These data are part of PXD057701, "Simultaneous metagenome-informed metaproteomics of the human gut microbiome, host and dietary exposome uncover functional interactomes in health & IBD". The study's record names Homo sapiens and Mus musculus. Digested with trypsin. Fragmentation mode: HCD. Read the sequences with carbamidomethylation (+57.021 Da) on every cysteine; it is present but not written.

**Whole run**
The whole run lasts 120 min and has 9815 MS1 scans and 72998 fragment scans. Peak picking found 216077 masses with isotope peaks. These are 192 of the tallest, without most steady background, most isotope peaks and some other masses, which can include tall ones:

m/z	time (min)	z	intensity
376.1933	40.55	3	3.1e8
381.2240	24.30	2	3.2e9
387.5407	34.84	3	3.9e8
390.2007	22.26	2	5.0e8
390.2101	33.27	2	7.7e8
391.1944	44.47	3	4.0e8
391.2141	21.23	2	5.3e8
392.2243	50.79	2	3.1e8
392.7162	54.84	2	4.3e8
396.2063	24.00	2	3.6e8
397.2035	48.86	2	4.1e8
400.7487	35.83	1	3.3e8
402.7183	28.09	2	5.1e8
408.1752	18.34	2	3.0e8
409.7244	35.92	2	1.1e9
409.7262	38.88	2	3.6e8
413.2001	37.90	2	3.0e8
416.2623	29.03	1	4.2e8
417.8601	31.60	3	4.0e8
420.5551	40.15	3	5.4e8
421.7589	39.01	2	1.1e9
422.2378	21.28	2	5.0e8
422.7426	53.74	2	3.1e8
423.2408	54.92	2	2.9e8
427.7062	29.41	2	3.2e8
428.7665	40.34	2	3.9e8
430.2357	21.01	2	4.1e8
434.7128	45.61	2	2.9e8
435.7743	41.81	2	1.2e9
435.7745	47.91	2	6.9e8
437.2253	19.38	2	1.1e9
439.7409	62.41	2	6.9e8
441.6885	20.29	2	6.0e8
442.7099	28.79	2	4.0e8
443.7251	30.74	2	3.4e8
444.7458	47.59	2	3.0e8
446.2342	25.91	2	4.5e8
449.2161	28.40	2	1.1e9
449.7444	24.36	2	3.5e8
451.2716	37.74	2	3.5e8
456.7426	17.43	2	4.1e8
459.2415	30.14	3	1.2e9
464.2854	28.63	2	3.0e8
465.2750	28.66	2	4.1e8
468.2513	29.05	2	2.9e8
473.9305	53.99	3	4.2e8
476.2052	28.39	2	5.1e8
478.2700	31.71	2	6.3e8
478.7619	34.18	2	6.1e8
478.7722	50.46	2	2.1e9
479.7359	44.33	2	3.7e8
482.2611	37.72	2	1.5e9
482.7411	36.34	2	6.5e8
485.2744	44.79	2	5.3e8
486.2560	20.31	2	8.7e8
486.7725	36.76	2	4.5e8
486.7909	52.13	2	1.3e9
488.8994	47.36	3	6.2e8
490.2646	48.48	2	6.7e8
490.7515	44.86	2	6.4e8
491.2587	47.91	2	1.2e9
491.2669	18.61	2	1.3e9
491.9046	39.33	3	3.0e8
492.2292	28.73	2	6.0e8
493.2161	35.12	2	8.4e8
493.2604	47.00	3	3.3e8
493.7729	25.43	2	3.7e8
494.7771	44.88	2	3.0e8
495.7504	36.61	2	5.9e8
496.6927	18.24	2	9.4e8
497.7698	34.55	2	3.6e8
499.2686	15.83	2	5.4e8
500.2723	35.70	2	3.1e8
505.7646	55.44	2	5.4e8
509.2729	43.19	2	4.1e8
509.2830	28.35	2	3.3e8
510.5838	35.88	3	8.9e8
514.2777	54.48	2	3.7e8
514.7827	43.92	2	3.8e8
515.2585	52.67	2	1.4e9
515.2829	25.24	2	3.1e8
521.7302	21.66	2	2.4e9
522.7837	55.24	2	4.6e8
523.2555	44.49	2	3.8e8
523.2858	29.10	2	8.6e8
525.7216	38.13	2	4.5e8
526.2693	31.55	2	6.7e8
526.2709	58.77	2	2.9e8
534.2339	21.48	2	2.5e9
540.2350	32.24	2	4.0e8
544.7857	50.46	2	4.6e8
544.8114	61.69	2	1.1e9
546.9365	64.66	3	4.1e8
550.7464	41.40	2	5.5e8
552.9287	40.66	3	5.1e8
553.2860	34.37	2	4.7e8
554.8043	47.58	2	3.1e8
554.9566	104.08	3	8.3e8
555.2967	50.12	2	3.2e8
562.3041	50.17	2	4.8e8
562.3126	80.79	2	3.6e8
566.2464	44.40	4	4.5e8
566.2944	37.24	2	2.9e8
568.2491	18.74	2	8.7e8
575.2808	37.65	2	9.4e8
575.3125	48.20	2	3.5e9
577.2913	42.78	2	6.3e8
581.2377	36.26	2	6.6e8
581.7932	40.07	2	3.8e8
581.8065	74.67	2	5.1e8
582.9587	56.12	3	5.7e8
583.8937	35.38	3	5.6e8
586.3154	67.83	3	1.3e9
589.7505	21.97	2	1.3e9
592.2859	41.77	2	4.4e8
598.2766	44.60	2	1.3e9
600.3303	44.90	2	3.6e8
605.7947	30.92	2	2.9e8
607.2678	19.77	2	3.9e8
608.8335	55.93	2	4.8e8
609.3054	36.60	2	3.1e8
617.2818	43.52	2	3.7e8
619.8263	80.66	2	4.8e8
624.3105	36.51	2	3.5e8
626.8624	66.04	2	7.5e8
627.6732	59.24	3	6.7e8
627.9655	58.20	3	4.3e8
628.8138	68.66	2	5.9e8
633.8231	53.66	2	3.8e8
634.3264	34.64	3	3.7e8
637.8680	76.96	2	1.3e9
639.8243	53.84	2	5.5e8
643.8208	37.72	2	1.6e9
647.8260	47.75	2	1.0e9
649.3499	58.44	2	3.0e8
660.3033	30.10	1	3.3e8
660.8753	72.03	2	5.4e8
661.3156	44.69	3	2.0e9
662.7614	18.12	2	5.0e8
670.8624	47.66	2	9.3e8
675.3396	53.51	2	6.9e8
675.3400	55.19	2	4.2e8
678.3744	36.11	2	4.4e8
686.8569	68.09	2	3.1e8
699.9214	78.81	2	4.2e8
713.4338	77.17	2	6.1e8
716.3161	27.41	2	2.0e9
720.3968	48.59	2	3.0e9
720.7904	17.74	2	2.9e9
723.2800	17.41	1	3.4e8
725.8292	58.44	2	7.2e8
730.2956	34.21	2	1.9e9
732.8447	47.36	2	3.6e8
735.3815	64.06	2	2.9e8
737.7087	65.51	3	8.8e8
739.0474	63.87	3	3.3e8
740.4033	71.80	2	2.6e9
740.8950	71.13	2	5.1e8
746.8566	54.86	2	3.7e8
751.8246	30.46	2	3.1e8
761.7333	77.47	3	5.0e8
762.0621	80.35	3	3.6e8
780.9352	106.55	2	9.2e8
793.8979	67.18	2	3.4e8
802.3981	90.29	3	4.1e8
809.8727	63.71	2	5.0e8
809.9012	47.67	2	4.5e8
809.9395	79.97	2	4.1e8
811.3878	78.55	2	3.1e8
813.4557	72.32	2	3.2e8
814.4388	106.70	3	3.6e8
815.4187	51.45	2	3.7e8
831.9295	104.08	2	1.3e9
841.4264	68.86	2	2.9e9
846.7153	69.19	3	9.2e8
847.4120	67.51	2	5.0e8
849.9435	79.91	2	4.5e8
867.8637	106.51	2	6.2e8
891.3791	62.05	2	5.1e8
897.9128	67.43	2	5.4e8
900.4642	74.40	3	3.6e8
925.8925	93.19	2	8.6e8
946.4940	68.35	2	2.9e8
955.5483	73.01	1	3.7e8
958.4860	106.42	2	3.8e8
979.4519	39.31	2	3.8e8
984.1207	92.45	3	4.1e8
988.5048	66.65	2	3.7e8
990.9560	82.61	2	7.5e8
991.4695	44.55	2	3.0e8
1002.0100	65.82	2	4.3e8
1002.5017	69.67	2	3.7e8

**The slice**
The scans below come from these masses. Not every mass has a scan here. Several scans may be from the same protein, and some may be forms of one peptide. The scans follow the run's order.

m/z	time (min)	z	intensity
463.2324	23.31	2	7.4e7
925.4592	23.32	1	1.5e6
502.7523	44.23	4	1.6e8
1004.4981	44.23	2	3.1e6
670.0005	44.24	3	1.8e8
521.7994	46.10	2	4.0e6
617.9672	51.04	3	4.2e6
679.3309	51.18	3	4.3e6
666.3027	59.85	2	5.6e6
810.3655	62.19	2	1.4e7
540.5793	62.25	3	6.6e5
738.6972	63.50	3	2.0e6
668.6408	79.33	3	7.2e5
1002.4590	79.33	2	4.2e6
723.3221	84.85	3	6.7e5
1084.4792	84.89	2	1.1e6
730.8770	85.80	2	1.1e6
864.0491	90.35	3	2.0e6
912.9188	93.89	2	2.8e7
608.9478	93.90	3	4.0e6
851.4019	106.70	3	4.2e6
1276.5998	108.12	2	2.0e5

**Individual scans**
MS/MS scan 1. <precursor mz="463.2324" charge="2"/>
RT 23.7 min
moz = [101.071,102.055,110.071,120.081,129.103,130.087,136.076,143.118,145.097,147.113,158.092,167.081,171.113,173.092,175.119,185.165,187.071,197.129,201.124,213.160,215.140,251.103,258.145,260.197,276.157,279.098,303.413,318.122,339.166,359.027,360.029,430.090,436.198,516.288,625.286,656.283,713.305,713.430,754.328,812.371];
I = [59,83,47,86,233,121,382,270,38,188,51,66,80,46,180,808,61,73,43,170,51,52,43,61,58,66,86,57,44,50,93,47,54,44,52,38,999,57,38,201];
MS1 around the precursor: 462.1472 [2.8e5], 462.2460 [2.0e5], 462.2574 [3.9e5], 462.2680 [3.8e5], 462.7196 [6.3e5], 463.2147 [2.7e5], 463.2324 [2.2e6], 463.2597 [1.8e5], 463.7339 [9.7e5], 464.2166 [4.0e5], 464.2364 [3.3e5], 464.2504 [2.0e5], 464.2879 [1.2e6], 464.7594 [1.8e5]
Assignment: IVGGYTCR
Conf.: 98%
Next best: none
Protein: Anionic trypsin-2 (Prss2, P07146, Mus musculus) (or a close relative)
Ion assignments: 136.076 [imm Y]; 158.092 [y1-NH3]; 175.119 [y1]; 185.165 [a2]; 213.160 [b2]; 318.122 [y2-NH3]; 436.198 [y3]; 656.283 [y5]; 713.305 [y6]; 812.371 [y7]

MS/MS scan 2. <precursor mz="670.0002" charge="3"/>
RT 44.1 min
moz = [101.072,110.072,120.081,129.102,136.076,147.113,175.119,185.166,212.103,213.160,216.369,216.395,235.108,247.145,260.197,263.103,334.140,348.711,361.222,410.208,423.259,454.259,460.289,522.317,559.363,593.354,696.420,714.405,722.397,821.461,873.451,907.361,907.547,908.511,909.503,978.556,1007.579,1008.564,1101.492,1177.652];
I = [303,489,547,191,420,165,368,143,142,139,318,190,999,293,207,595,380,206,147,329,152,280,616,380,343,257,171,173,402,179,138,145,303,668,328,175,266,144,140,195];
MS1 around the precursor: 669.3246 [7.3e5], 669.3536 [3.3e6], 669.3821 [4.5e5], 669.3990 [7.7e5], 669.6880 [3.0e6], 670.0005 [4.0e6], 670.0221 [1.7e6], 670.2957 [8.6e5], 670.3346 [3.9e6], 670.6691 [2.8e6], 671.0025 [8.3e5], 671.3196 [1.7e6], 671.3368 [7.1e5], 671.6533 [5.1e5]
Assignment: DFASCHLAQAPNHVVVSR
Conf.: 99%
Next best: none
Protein: Serotransferrin (Tf, Q921I1, Mus musculus)
Ion assignments: 101.072 [imm Q]; 110.072 [imm H]; 120.081 [imm F]; 175.119 [y1]; 212.103 [int. PN]; 235.108 [a2]; 263.103 [b2]; 334.140 [b3]; 348.711 [y6^2]; 361.222 [y3]; 454.259 [y8^2]; 460.289 [y4]; 559.363 [y5]; 696.420 [y6]; 714.405 [y13^2]; 873.451 [y16^2]; 978.556 [y9]; 1101.492 [b10]; 1177.652 [y11]

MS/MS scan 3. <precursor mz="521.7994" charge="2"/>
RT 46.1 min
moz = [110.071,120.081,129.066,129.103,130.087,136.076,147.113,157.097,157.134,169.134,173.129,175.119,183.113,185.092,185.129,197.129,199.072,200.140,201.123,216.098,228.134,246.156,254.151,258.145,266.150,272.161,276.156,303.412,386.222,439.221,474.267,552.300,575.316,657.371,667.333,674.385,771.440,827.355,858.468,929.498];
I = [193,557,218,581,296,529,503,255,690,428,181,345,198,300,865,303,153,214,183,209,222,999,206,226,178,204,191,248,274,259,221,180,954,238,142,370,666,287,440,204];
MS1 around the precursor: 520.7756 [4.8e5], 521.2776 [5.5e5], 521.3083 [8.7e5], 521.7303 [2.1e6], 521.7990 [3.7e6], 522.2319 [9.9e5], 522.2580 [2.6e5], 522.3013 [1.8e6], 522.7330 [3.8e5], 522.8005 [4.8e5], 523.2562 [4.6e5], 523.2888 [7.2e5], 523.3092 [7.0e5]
Assignment: LASPVTLN[Deamidated]AR
Conf.: 98%
Next best: none
Protein: Anionic trypsin-2 (Prss2, P07146, Mus musculus) (or a close relative)
Ion assignments: 157.097 [int. SP-CO]; 157.134 [a2]; 169.134 [int. PV-CO]; 173.129 [int. VT-CO]; 175.119 [y1]; 183.113 [int. VT-H2O]; 185.092 [int. SP]; 185.129 [b2]; 197.129 [int. PV]; 201.123 [int. VT]; 246.156 [y2]; 254.151 [b3-H2O]; 272.161 [b3]; 386.222 [y7^2]; 474.267 [y4]; 575.316 [y5]; 674.385 [y6]; 771.440 [y7]; 858.468 [y8]; 929.498 [y9]

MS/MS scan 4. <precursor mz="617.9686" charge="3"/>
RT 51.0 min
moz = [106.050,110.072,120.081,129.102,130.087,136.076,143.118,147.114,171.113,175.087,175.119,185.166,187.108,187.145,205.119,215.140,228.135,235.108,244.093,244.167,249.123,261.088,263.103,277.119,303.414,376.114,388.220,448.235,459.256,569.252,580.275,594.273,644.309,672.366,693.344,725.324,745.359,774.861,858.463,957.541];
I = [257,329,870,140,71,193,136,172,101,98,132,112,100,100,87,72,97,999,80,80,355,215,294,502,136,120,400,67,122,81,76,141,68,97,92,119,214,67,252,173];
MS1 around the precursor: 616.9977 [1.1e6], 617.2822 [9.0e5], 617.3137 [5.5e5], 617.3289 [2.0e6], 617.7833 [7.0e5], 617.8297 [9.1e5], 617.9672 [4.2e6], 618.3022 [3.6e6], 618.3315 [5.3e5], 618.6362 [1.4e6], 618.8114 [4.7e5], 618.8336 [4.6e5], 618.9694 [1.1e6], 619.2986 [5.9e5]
Assignment: DFASCHLAQAPNHVVVS
Conf.: 55%
Next best: none
Protein: Serotransferrin (Tf, Q921I1, Mus musculus), if the peptide is right
Ion assignments: 106.050 [y1]; 110.072 [imm H]; 120.081 [imm F]; 187.108 [y2-H2O]; 205.119 [y2]; 235.108 [a2]; 263.103 [b2]; 448.235 [int. PNHV]; 725.324 [b13^2]; 774.861 [b14^2]

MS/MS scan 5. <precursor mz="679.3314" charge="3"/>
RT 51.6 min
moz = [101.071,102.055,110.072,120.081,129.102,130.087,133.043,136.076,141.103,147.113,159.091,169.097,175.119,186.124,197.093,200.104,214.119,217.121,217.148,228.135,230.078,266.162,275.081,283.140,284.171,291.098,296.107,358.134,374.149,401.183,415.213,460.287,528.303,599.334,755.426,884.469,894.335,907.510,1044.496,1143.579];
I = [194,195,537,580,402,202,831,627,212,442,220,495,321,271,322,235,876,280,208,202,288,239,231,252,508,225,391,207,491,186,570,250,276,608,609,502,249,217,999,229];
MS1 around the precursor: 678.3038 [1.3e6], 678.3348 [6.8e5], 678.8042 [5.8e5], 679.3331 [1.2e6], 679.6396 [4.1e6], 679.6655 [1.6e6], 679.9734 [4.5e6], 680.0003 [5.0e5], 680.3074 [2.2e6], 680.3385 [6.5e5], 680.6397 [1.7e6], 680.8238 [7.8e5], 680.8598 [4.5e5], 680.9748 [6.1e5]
Assignment: [Formyl]-DFASCHLAQAPNHVVVSR
Conf.: 35%
Next best: none
Protein: Serotransferrin (Tf, Q921I1, Mus musculus), if the peptide is right
Ion assignments: 101.071 [imm Q]; 110.072 [imm H]; 120.081 [imm F]; 133.043 [imm C(cam)]; 175.119 [y1]; 291.098 [b2]; 460.287 [y4]; 907.510 [y8]

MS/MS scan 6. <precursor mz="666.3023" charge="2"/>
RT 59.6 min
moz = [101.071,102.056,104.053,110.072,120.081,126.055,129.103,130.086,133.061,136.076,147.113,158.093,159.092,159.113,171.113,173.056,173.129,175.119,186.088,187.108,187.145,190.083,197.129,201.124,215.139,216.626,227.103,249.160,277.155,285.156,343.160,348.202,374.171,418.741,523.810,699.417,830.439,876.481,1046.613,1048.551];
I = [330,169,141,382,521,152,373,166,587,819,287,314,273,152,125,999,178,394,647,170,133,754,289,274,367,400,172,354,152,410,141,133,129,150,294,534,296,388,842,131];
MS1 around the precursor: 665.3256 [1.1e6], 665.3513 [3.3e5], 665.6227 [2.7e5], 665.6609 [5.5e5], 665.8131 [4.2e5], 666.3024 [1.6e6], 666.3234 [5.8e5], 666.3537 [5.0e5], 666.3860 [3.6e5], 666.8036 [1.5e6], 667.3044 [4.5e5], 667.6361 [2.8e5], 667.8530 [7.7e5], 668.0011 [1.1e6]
Assignment: YLGAEYMQSVGN
Conf.: 60%
Next best: none
Protein: Serotransferrin (Tf, Q921I1, Mus musculus), if the peptide is right
Ion assignments: 101.071 [imm Q]; 102.056 [imm E]; 104.053 [imm M]; 133.061 [y1]; 136.076 [imm Y]; 173.056 [y2-NH3]; 190.083 [y2]; 249.160 [a2]; 277.155 [b2]

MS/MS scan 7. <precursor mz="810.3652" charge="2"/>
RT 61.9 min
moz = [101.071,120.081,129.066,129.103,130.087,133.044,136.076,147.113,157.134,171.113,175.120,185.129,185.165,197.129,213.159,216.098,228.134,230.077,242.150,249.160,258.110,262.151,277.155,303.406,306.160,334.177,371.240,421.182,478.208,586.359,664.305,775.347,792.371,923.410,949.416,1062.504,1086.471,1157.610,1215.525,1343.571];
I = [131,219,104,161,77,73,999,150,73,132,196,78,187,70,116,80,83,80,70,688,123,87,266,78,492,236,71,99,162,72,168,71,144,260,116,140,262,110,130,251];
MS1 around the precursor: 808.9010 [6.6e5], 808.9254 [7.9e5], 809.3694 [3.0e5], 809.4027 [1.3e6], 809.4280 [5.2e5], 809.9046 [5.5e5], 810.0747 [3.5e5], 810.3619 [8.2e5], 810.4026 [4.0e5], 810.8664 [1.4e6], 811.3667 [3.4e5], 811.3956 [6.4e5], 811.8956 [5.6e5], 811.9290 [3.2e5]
Assignment: YLGAEYMQSVGN[Deamidated]MR
Conf.: 99%
Next best: none
Protein: Serotransferrin (Tf, Q921I1, Mus musculus)
Ion assignments: 101.071 [imm Q]; 129.066 [int. GA]; 136.076 [imm Y]; 171.113 [int. LG]; 175.120 [y1]; 216.098 [int. QS]; 242.150 [int. LGA]; 249.160 [a2]; 258.110 [int. GAE]; 277.155 [b2]; 306.160 [y2]; 334.177 [b3]; 421.182 [y3]; 478.208 [y4]; 664.305 [y6]; 775.347 [y7-NH3]; 792.371 [y7]; 923.410 [y8]; 1086.471 [y9]; 1215.525 [y10]; 1343.571 [y12]

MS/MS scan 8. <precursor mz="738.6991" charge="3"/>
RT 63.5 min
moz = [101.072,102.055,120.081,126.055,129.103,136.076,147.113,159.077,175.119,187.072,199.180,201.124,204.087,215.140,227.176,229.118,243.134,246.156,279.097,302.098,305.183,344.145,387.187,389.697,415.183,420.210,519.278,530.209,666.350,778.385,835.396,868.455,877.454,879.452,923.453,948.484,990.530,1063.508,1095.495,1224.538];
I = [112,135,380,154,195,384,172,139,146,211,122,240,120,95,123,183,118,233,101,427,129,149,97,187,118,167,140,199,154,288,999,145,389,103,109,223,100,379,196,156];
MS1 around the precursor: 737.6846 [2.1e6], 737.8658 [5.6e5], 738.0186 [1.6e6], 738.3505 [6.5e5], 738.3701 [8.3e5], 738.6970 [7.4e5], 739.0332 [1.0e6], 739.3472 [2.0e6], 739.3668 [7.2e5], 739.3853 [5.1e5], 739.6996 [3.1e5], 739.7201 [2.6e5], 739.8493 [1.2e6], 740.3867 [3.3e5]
Assignment: LGEHNINVLEGN[Deamidated]EQFVDSAK
Conf.: 95%
Next best: none
Protein: Anionic trypsin-2 (Prss2, P07146, Mus musculus)
Ion assignments: 101.072 [imm Q]; 102.055 [imm E]; 120.081 [imm F]; 129.103 [y1-H2O]; 147.113 [y1]; 201.124 [y2-NH3]; 302.098 [int. EGN[Deamidated]]; 305.183 [y3]; 389.697 [b7^2]; 415.183 [int. LEGN[Deamidated]]; 420.210 [y4]; 519.278 [y5]; 666.350 [y6]; 778.385 [b7]; 877.454 [b8]; 923.453 [y8]; 990.530 [b9]; 1095.495 [y10]; 1224.538 [y11]

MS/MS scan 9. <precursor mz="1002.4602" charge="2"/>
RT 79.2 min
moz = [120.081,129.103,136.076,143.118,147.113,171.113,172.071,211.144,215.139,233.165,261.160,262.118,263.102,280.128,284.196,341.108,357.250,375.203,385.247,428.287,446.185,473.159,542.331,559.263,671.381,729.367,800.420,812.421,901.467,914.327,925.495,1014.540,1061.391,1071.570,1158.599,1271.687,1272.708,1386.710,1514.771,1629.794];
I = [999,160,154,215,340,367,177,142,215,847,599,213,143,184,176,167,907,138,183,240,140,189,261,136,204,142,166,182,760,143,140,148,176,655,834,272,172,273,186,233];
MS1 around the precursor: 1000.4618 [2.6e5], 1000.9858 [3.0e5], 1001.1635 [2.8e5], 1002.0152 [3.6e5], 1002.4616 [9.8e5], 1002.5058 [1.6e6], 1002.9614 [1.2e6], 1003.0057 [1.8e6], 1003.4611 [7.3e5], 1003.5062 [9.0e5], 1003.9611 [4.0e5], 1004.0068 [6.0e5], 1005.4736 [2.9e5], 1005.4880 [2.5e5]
Assignment: AVLTSQETLFGGSDCTGNF
Conf.: 90%
Next best: none
Protein: Serotransferrin (Tf, Q921I1, Mus musculus)
Ion assignments: 120.081 [imm F]; 143.118 [a2]; 171.113 [b2]; 262.118 [y2-H2O]; 263.102 [y2-NH3]; 280.128 [y2]; 284.196 [b3]; 357.250 [a4]; 375.203 [int. LFGG]; 385.247 [b4]; 446.185 [int. TSQE]; 729.367 [b7]; 812.421 [b8-H2O]; 914.327 [y9]; 925.495 [b9-H2O]; 1061.391 [y10]

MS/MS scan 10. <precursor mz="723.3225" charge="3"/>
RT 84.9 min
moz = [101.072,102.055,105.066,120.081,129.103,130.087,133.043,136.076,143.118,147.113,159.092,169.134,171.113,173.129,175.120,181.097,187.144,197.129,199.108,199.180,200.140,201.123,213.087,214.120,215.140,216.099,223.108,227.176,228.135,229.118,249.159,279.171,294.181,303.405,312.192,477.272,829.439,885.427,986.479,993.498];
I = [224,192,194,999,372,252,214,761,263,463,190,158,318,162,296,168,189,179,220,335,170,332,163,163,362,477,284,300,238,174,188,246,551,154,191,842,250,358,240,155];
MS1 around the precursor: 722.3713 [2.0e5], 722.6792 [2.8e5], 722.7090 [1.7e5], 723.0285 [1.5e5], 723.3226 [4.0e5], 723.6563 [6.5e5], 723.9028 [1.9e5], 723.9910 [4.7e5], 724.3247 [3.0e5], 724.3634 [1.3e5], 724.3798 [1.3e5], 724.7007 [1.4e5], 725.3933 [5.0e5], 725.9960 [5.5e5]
Assignment: SQETLFGGSDCTGNFCLFK
Conf.: 90%
Next best: none
Protein: Serotransferrin (Tf, Q921I1, Mus musculus)
Ion assignments: 101.072 [imm Q]; 102.055 [imm E]; 120.081 [imm F]; 129.103 [y1-H2O]; 130.087 [y1-NH3]; 133.043 [imm C(cam)]; 147.113 [y1]; 216.099 [b2]; 294.181 [y2]; 885.427 [y7]; 986.479 [y8]

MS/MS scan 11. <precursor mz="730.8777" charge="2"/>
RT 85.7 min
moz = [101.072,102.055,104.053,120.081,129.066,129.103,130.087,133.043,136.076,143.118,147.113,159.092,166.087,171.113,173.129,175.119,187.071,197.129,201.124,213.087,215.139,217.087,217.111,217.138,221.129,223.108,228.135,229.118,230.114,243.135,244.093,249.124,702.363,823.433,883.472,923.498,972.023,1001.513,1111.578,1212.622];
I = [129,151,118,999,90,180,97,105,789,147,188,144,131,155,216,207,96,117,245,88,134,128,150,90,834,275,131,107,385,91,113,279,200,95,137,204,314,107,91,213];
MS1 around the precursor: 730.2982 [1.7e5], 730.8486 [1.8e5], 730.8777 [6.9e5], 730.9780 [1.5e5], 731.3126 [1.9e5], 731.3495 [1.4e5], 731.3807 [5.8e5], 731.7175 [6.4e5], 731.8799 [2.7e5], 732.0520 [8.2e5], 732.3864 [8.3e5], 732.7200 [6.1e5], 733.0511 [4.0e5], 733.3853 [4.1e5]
Assignment: TFTDLTRPYSIF
Conf.: 60%
Next best: none
Protein: Pentraxin family member (Mptx1, A0A0R4J077, Mus musculus), if the peptide is right
Ion assignments: 120.081 [imm F]; 136.076 [imm Y]; 166.087 [y1]; 173.129 [int. SI-CO]; 197.129 [int. LT-H2O]; 201.124 [int. SI]; 215.139 [int. LT]; 221.129 [a2]; 229.118 [int. DL]; 249.124 [b2]; 883.472 [y7]; 1111.578 [y9]; 1212.622 [y10]

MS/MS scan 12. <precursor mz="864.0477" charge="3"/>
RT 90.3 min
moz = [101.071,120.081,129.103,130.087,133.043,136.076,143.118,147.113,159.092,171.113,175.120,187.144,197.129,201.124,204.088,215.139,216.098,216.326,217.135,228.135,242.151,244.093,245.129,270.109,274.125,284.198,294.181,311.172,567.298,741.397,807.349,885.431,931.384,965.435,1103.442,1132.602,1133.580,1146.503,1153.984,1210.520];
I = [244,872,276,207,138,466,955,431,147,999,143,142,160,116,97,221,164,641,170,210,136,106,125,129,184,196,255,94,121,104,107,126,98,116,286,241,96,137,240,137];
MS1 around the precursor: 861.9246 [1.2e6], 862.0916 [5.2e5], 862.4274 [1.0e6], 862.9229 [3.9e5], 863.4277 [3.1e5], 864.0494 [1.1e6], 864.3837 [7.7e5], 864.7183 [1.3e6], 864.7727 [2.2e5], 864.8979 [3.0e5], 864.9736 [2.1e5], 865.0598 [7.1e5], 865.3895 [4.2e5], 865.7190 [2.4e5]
Assignment: AVLTSQETLFGGSDCTGNFCLFK with a calcium ion in place of two protons (+37.947 Da) (unlocalised)
Conf.: 40%
Next best: none
Protein: Serotransferrin (Tf, Q921I1, Mus musculus), if the peptide is right
Ion assignments: 101.071 [imm Q]; 120.081 [imm F]; 129.103 [y1-H2O]; 130.087 [y1-NH3]; 133.043 [imm C(cam)]; 143.118 [a2]; 147.113 [y1]; 171.113 [b2]; 187.144 [int. LT-CO]; 197.129 [int. LT-H2O]; 215.139 [int. LT]; 216.098 [int. SQ]; 274.125 [int. CL]; 284.198 [b3]; 294.181 [y2]; 567.298 [y4]; 807.349 [y21^3]; 885.431 [y7]; 931.384 [y16^2]; 1103.442 [y19^2]; 1146.503 [y9]; 1153.984 [y20^2]; 1210.520 [y21^2]

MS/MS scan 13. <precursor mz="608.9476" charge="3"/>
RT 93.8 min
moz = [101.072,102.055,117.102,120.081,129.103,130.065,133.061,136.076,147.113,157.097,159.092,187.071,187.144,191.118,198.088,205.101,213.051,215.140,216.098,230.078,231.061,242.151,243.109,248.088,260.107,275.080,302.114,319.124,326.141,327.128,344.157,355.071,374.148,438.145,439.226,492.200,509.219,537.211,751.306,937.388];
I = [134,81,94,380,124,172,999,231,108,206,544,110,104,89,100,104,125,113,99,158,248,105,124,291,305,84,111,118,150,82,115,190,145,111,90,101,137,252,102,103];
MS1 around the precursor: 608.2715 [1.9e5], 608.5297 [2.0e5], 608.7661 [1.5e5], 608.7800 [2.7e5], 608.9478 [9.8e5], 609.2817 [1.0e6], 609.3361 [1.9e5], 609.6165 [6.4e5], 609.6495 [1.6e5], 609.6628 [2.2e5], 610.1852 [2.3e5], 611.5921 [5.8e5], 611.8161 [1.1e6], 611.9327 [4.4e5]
Assignment: VCNYVDWIQNTIADN
Conf.: 99%
Next best: none
Protein: Anionic trypsin-2 (Prss2, P07146, Mus musculus)
Ion assignments: 101.072 [imm Q]; 133.061 [y1]; 136.076 [imm Y]; 159.092 [imm W]; 187.071 [int. AD]; 187.144 [int. TI-CO]; 198.088 [int. NT-H2O]; 215.140 [int. TI]; 216.098 [int. NT]; 230.078 [y2-H2O]; 231.061 [y2-NH3]; 242.151 [int. IQ]; 243.109 [int. QN]; 248.088 [y2]; 260.107 [b2]; 275.080 [int. CN]; 302.114 [int. DW]; 319.124 [y3]; 344.157 [int. QNT]; 374.148 [b3]; 438.145 [int. CNY]; 509.219 [a4]; 537.211 [b4]; 751.306 [b6]; 937.388 [b7]

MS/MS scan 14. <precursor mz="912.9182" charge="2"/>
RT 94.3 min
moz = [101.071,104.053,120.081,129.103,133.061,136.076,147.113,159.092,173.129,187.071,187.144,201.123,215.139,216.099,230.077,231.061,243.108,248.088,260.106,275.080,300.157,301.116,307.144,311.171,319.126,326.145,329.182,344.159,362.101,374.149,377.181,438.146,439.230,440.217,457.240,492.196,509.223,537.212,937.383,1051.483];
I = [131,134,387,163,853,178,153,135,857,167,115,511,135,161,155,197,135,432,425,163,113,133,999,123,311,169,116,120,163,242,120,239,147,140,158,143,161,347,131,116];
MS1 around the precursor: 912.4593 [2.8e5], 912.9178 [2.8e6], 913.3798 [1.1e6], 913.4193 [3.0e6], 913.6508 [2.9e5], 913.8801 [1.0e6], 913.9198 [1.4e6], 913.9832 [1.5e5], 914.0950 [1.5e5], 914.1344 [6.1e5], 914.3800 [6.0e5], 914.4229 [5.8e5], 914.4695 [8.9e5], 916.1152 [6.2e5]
The same neutral mass as scan 13, at another charge and at about the same time. Recurring here: scan 13's b2, b3, b4, b7, y1, y2 and y3.
Assignment: VCNYVDWIQNTIADN
Conf.: 99%
Next best: none
Protein: Anionic trypsin-2 (Prss2, P07146, Mus musculus)
Ion assignments: 101.071 [imm Q]; 133.061 [y1]; 136.076 [imm Y]; 159.092 [imm W]; 230.077 [y2-H2O]; 231.061 [y2-NH3]; 248.088 [y2]; 260.106 [b2]; 300.157 [int. IAD]; 301.116 [y3-H2O]; 311.171 [int. NTI-H2O]; 319.126 [y3]; 326.145 [int. QNT-H2O]; 329.182 [int. NTI]; 344.159 [int. QNT]; 374.149 [b3]; 377.181 [int. NYV]; 438.146 [int. CNY]; 457.240 [int. IQNT]; 537.212 [b4]; 937.383 [b7]

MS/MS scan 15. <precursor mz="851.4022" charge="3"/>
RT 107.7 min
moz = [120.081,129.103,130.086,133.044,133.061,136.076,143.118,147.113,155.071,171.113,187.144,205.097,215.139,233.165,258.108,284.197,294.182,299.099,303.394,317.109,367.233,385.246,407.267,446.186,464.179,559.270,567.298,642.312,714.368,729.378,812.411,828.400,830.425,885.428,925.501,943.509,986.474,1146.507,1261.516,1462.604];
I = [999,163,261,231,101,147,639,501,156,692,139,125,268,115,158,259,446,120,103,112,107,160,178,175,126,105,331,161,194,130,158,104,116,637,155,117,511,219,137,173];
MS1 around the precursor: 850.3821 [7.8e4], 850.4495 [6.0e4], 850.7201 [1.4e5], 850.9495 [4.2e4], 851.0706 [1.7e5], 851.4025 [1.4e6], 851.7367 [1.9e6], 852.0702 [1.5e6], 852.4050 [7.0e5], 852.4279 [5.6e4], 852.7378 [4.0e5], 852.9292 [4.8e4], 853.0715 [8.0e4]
Relative to scan 10, the neutral mass is about 384.24 Da heavier. The peaks in common include that scan's y1, y2, y7 and y8.
Assignment: AVLTSQETLFGGSDCTGNFCLFK
Conf.: 99%
Next best: none
Protein: Serotransferrin (Tf, Q921I1, Mus musculus)
Ion assignments: 120.081 [imm F]; 129.103 [y1-H2O]; 130.086 [y1-NH3]; 133.044 [imm C(cam)]; 143.118 [a2]; 147.113 [y1]; 171.113 [b2]; 187.144 [int. LT-CO]; 205.097 [int. FG]; 215.139 [int. LT]; 258.108 [int. QE]; 284.197 [b3]; 294.182 [y2]; 317.109 [int. GGSD]; 367.233 [b4-H2O]; 385.246 [b4]; 407.267 [y3]; 446.186 [int. TSQE]; 567.298 [y4]; 714.368 [y5]; 729.378 [b7]; 812.411 [b8-H2O]; 828.400 [y6]; 830.425 [b8]; 885.428 [y7]; 925.501 [b9-H2O]; 943.509 [b9]; 986.474 [y8]; 1146.507 [y9]; 1261.516 [y10]; 1462.604 [y13]

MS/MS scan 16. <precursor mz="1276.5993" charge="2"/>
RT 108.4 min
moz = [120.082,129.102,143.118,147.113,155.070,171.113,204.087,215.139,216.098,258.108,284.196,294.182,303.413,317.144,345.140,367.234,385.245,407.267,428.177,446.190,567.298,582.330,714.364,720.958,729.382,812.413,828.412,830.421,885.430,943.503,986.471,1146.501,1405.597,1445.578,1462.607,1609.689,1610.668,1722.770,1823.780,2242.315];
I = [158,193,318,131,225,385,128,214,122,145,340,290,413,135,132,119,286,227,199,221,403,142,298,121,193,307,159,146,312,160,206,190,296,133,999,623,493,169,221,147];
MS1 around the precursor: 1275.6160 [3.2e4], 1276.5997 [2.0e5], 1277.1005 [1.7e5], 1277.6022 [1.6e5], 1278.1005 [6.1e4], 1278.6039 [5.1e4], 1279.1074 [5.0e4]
Same neutral mass as scan 15, at another charge. Shared peaks include that scan's y3, y4, y5, y6, y7, y8, y9 and y13.
Assignment: AVLTSQETLFGGSDCTGNFCLFK
Conf.: 99%
Next best: none
Protein: Serotransferrin (Tf, Q921I1, Mus musculus)
Ion assignments: 120.082 [imm F]; 129.102 [y1-H2O]; 143.118 [a2]; 147.113 [y1]; 171.113 [b2]; 215.139 [int. LT]; 216.098 [int. SQ]; 258.108 [int. QE]; 284.196 [b3]; 294.182 [y2]; 317.144 [int. TSQ]; 345.140 [int. SQE]; 367.234 [b4-H2O]; 385.245 [b4]; 407.267 [y3]; 446.190 [int. TSQE]; 567.298 [y4]; 582.330 [b6-H2O]; 714.364 [y5]; 729.382 [b7]; 812.413 [b8-H2O]; 828.412 [y6]; 830.421 [b8]; 885.430 [y7]; 943.503 [b9]; 986.471 [y8]; 1146.501 [y9]; 1405.597 [y12]; 1445.578 [y13-NH3]; 1462.607 [y13]; 1609.689 [y14]; 1722.770 [y15]; 1823.780 [y16]

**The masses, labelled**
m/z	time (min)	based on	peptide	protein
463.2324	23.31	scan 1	IVGGYTCR	Prss2 (or a close relative)
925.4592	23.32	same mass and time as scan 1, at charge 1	IVGGYTCR	Prss2 (or a close relative)
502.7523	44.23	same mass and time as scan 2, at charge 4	DFASCHLAQAPNHVVVSR	Tf
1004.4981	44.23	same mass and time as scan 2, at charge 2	DFASCHLAQAPNHVVVSR	Tf
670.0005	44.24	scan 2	DFASCHLAQAPNHVVVSR	Tf
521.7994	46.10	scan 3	LASPVTLN[Deamidated]AR	Prss2 (or a close relative)
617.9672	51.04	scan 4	DFASCHLAQAPNHVVVS (uncertain)	Tf, if the peptide is right
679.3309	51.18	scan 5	[Formyl]-DFASCHLAQAPNHVVVSR (only a guess)	Tf, if the peptide is right
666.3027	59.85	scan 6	YLGAEYMQSVGN (uncertain)	Tf, if the peptide is right
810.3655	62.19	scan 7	YLGAEYMQSVGN[Deamidated]MR	Tf
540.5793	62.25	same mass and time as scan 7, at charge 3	YLGAEYMQSVGN[Deamidated]MR	Tf
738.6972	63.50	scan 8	LGEHNINVLEGN[Deamidated]EQFVDSAK	Prss2
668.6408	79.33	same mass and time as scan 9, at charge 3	AVLTSQETLFGGSDCTGNF	Tf
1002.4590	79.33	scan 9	AVLTSQETLFGGSDCTGNF	Tf
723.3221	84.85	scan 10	SQETLFGGSDCTGNFCLFK	Tf
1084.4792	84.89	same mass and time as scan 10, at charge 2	SQETLFGGSDCTGNFCLFK	Tf
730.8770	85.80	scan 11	TFTDLTRPYSIF (uncertain)	Mptx1, if the peptide is right
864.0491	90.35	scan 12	AVLTSQETLFGGSDCTGNFCLFK + a calcium ion in place of two protons (+37.947 Da) (site open) (only a guess)	Tf, if the peptide is right
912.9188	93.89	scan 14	VCNYVDWIQNTIADN	Prss2
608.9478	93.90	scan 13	VCNYVDWIQNTIADN	Prss2
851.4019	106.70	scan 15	AVLTSQETLFGGSDCTGNFCLFK	Tf
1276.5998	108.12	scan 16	AVLTSQETLFGGSDCTGNFCLFK	Tf

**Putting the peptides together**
- Scans 1, 3, 8, 13 and 14: 4 peptides of Anionic trypsin-2 (Prss2, P07146, Mus musculus). These scans cover residues 24-31, 73-92, 113-122 and 232-246 of its 246 residues. 2 of the peptides could also come from a close relative.
- Scans 2, 7, 9, 10, 15 and 16: 5 peptides of Serotransferrin (Tf, Q921I1, Mus musculus). These scans cover residues 593-610, 619-641 and 668-681 of its 697 residues. Scans 4, 5, 6 and 12 may belong here too.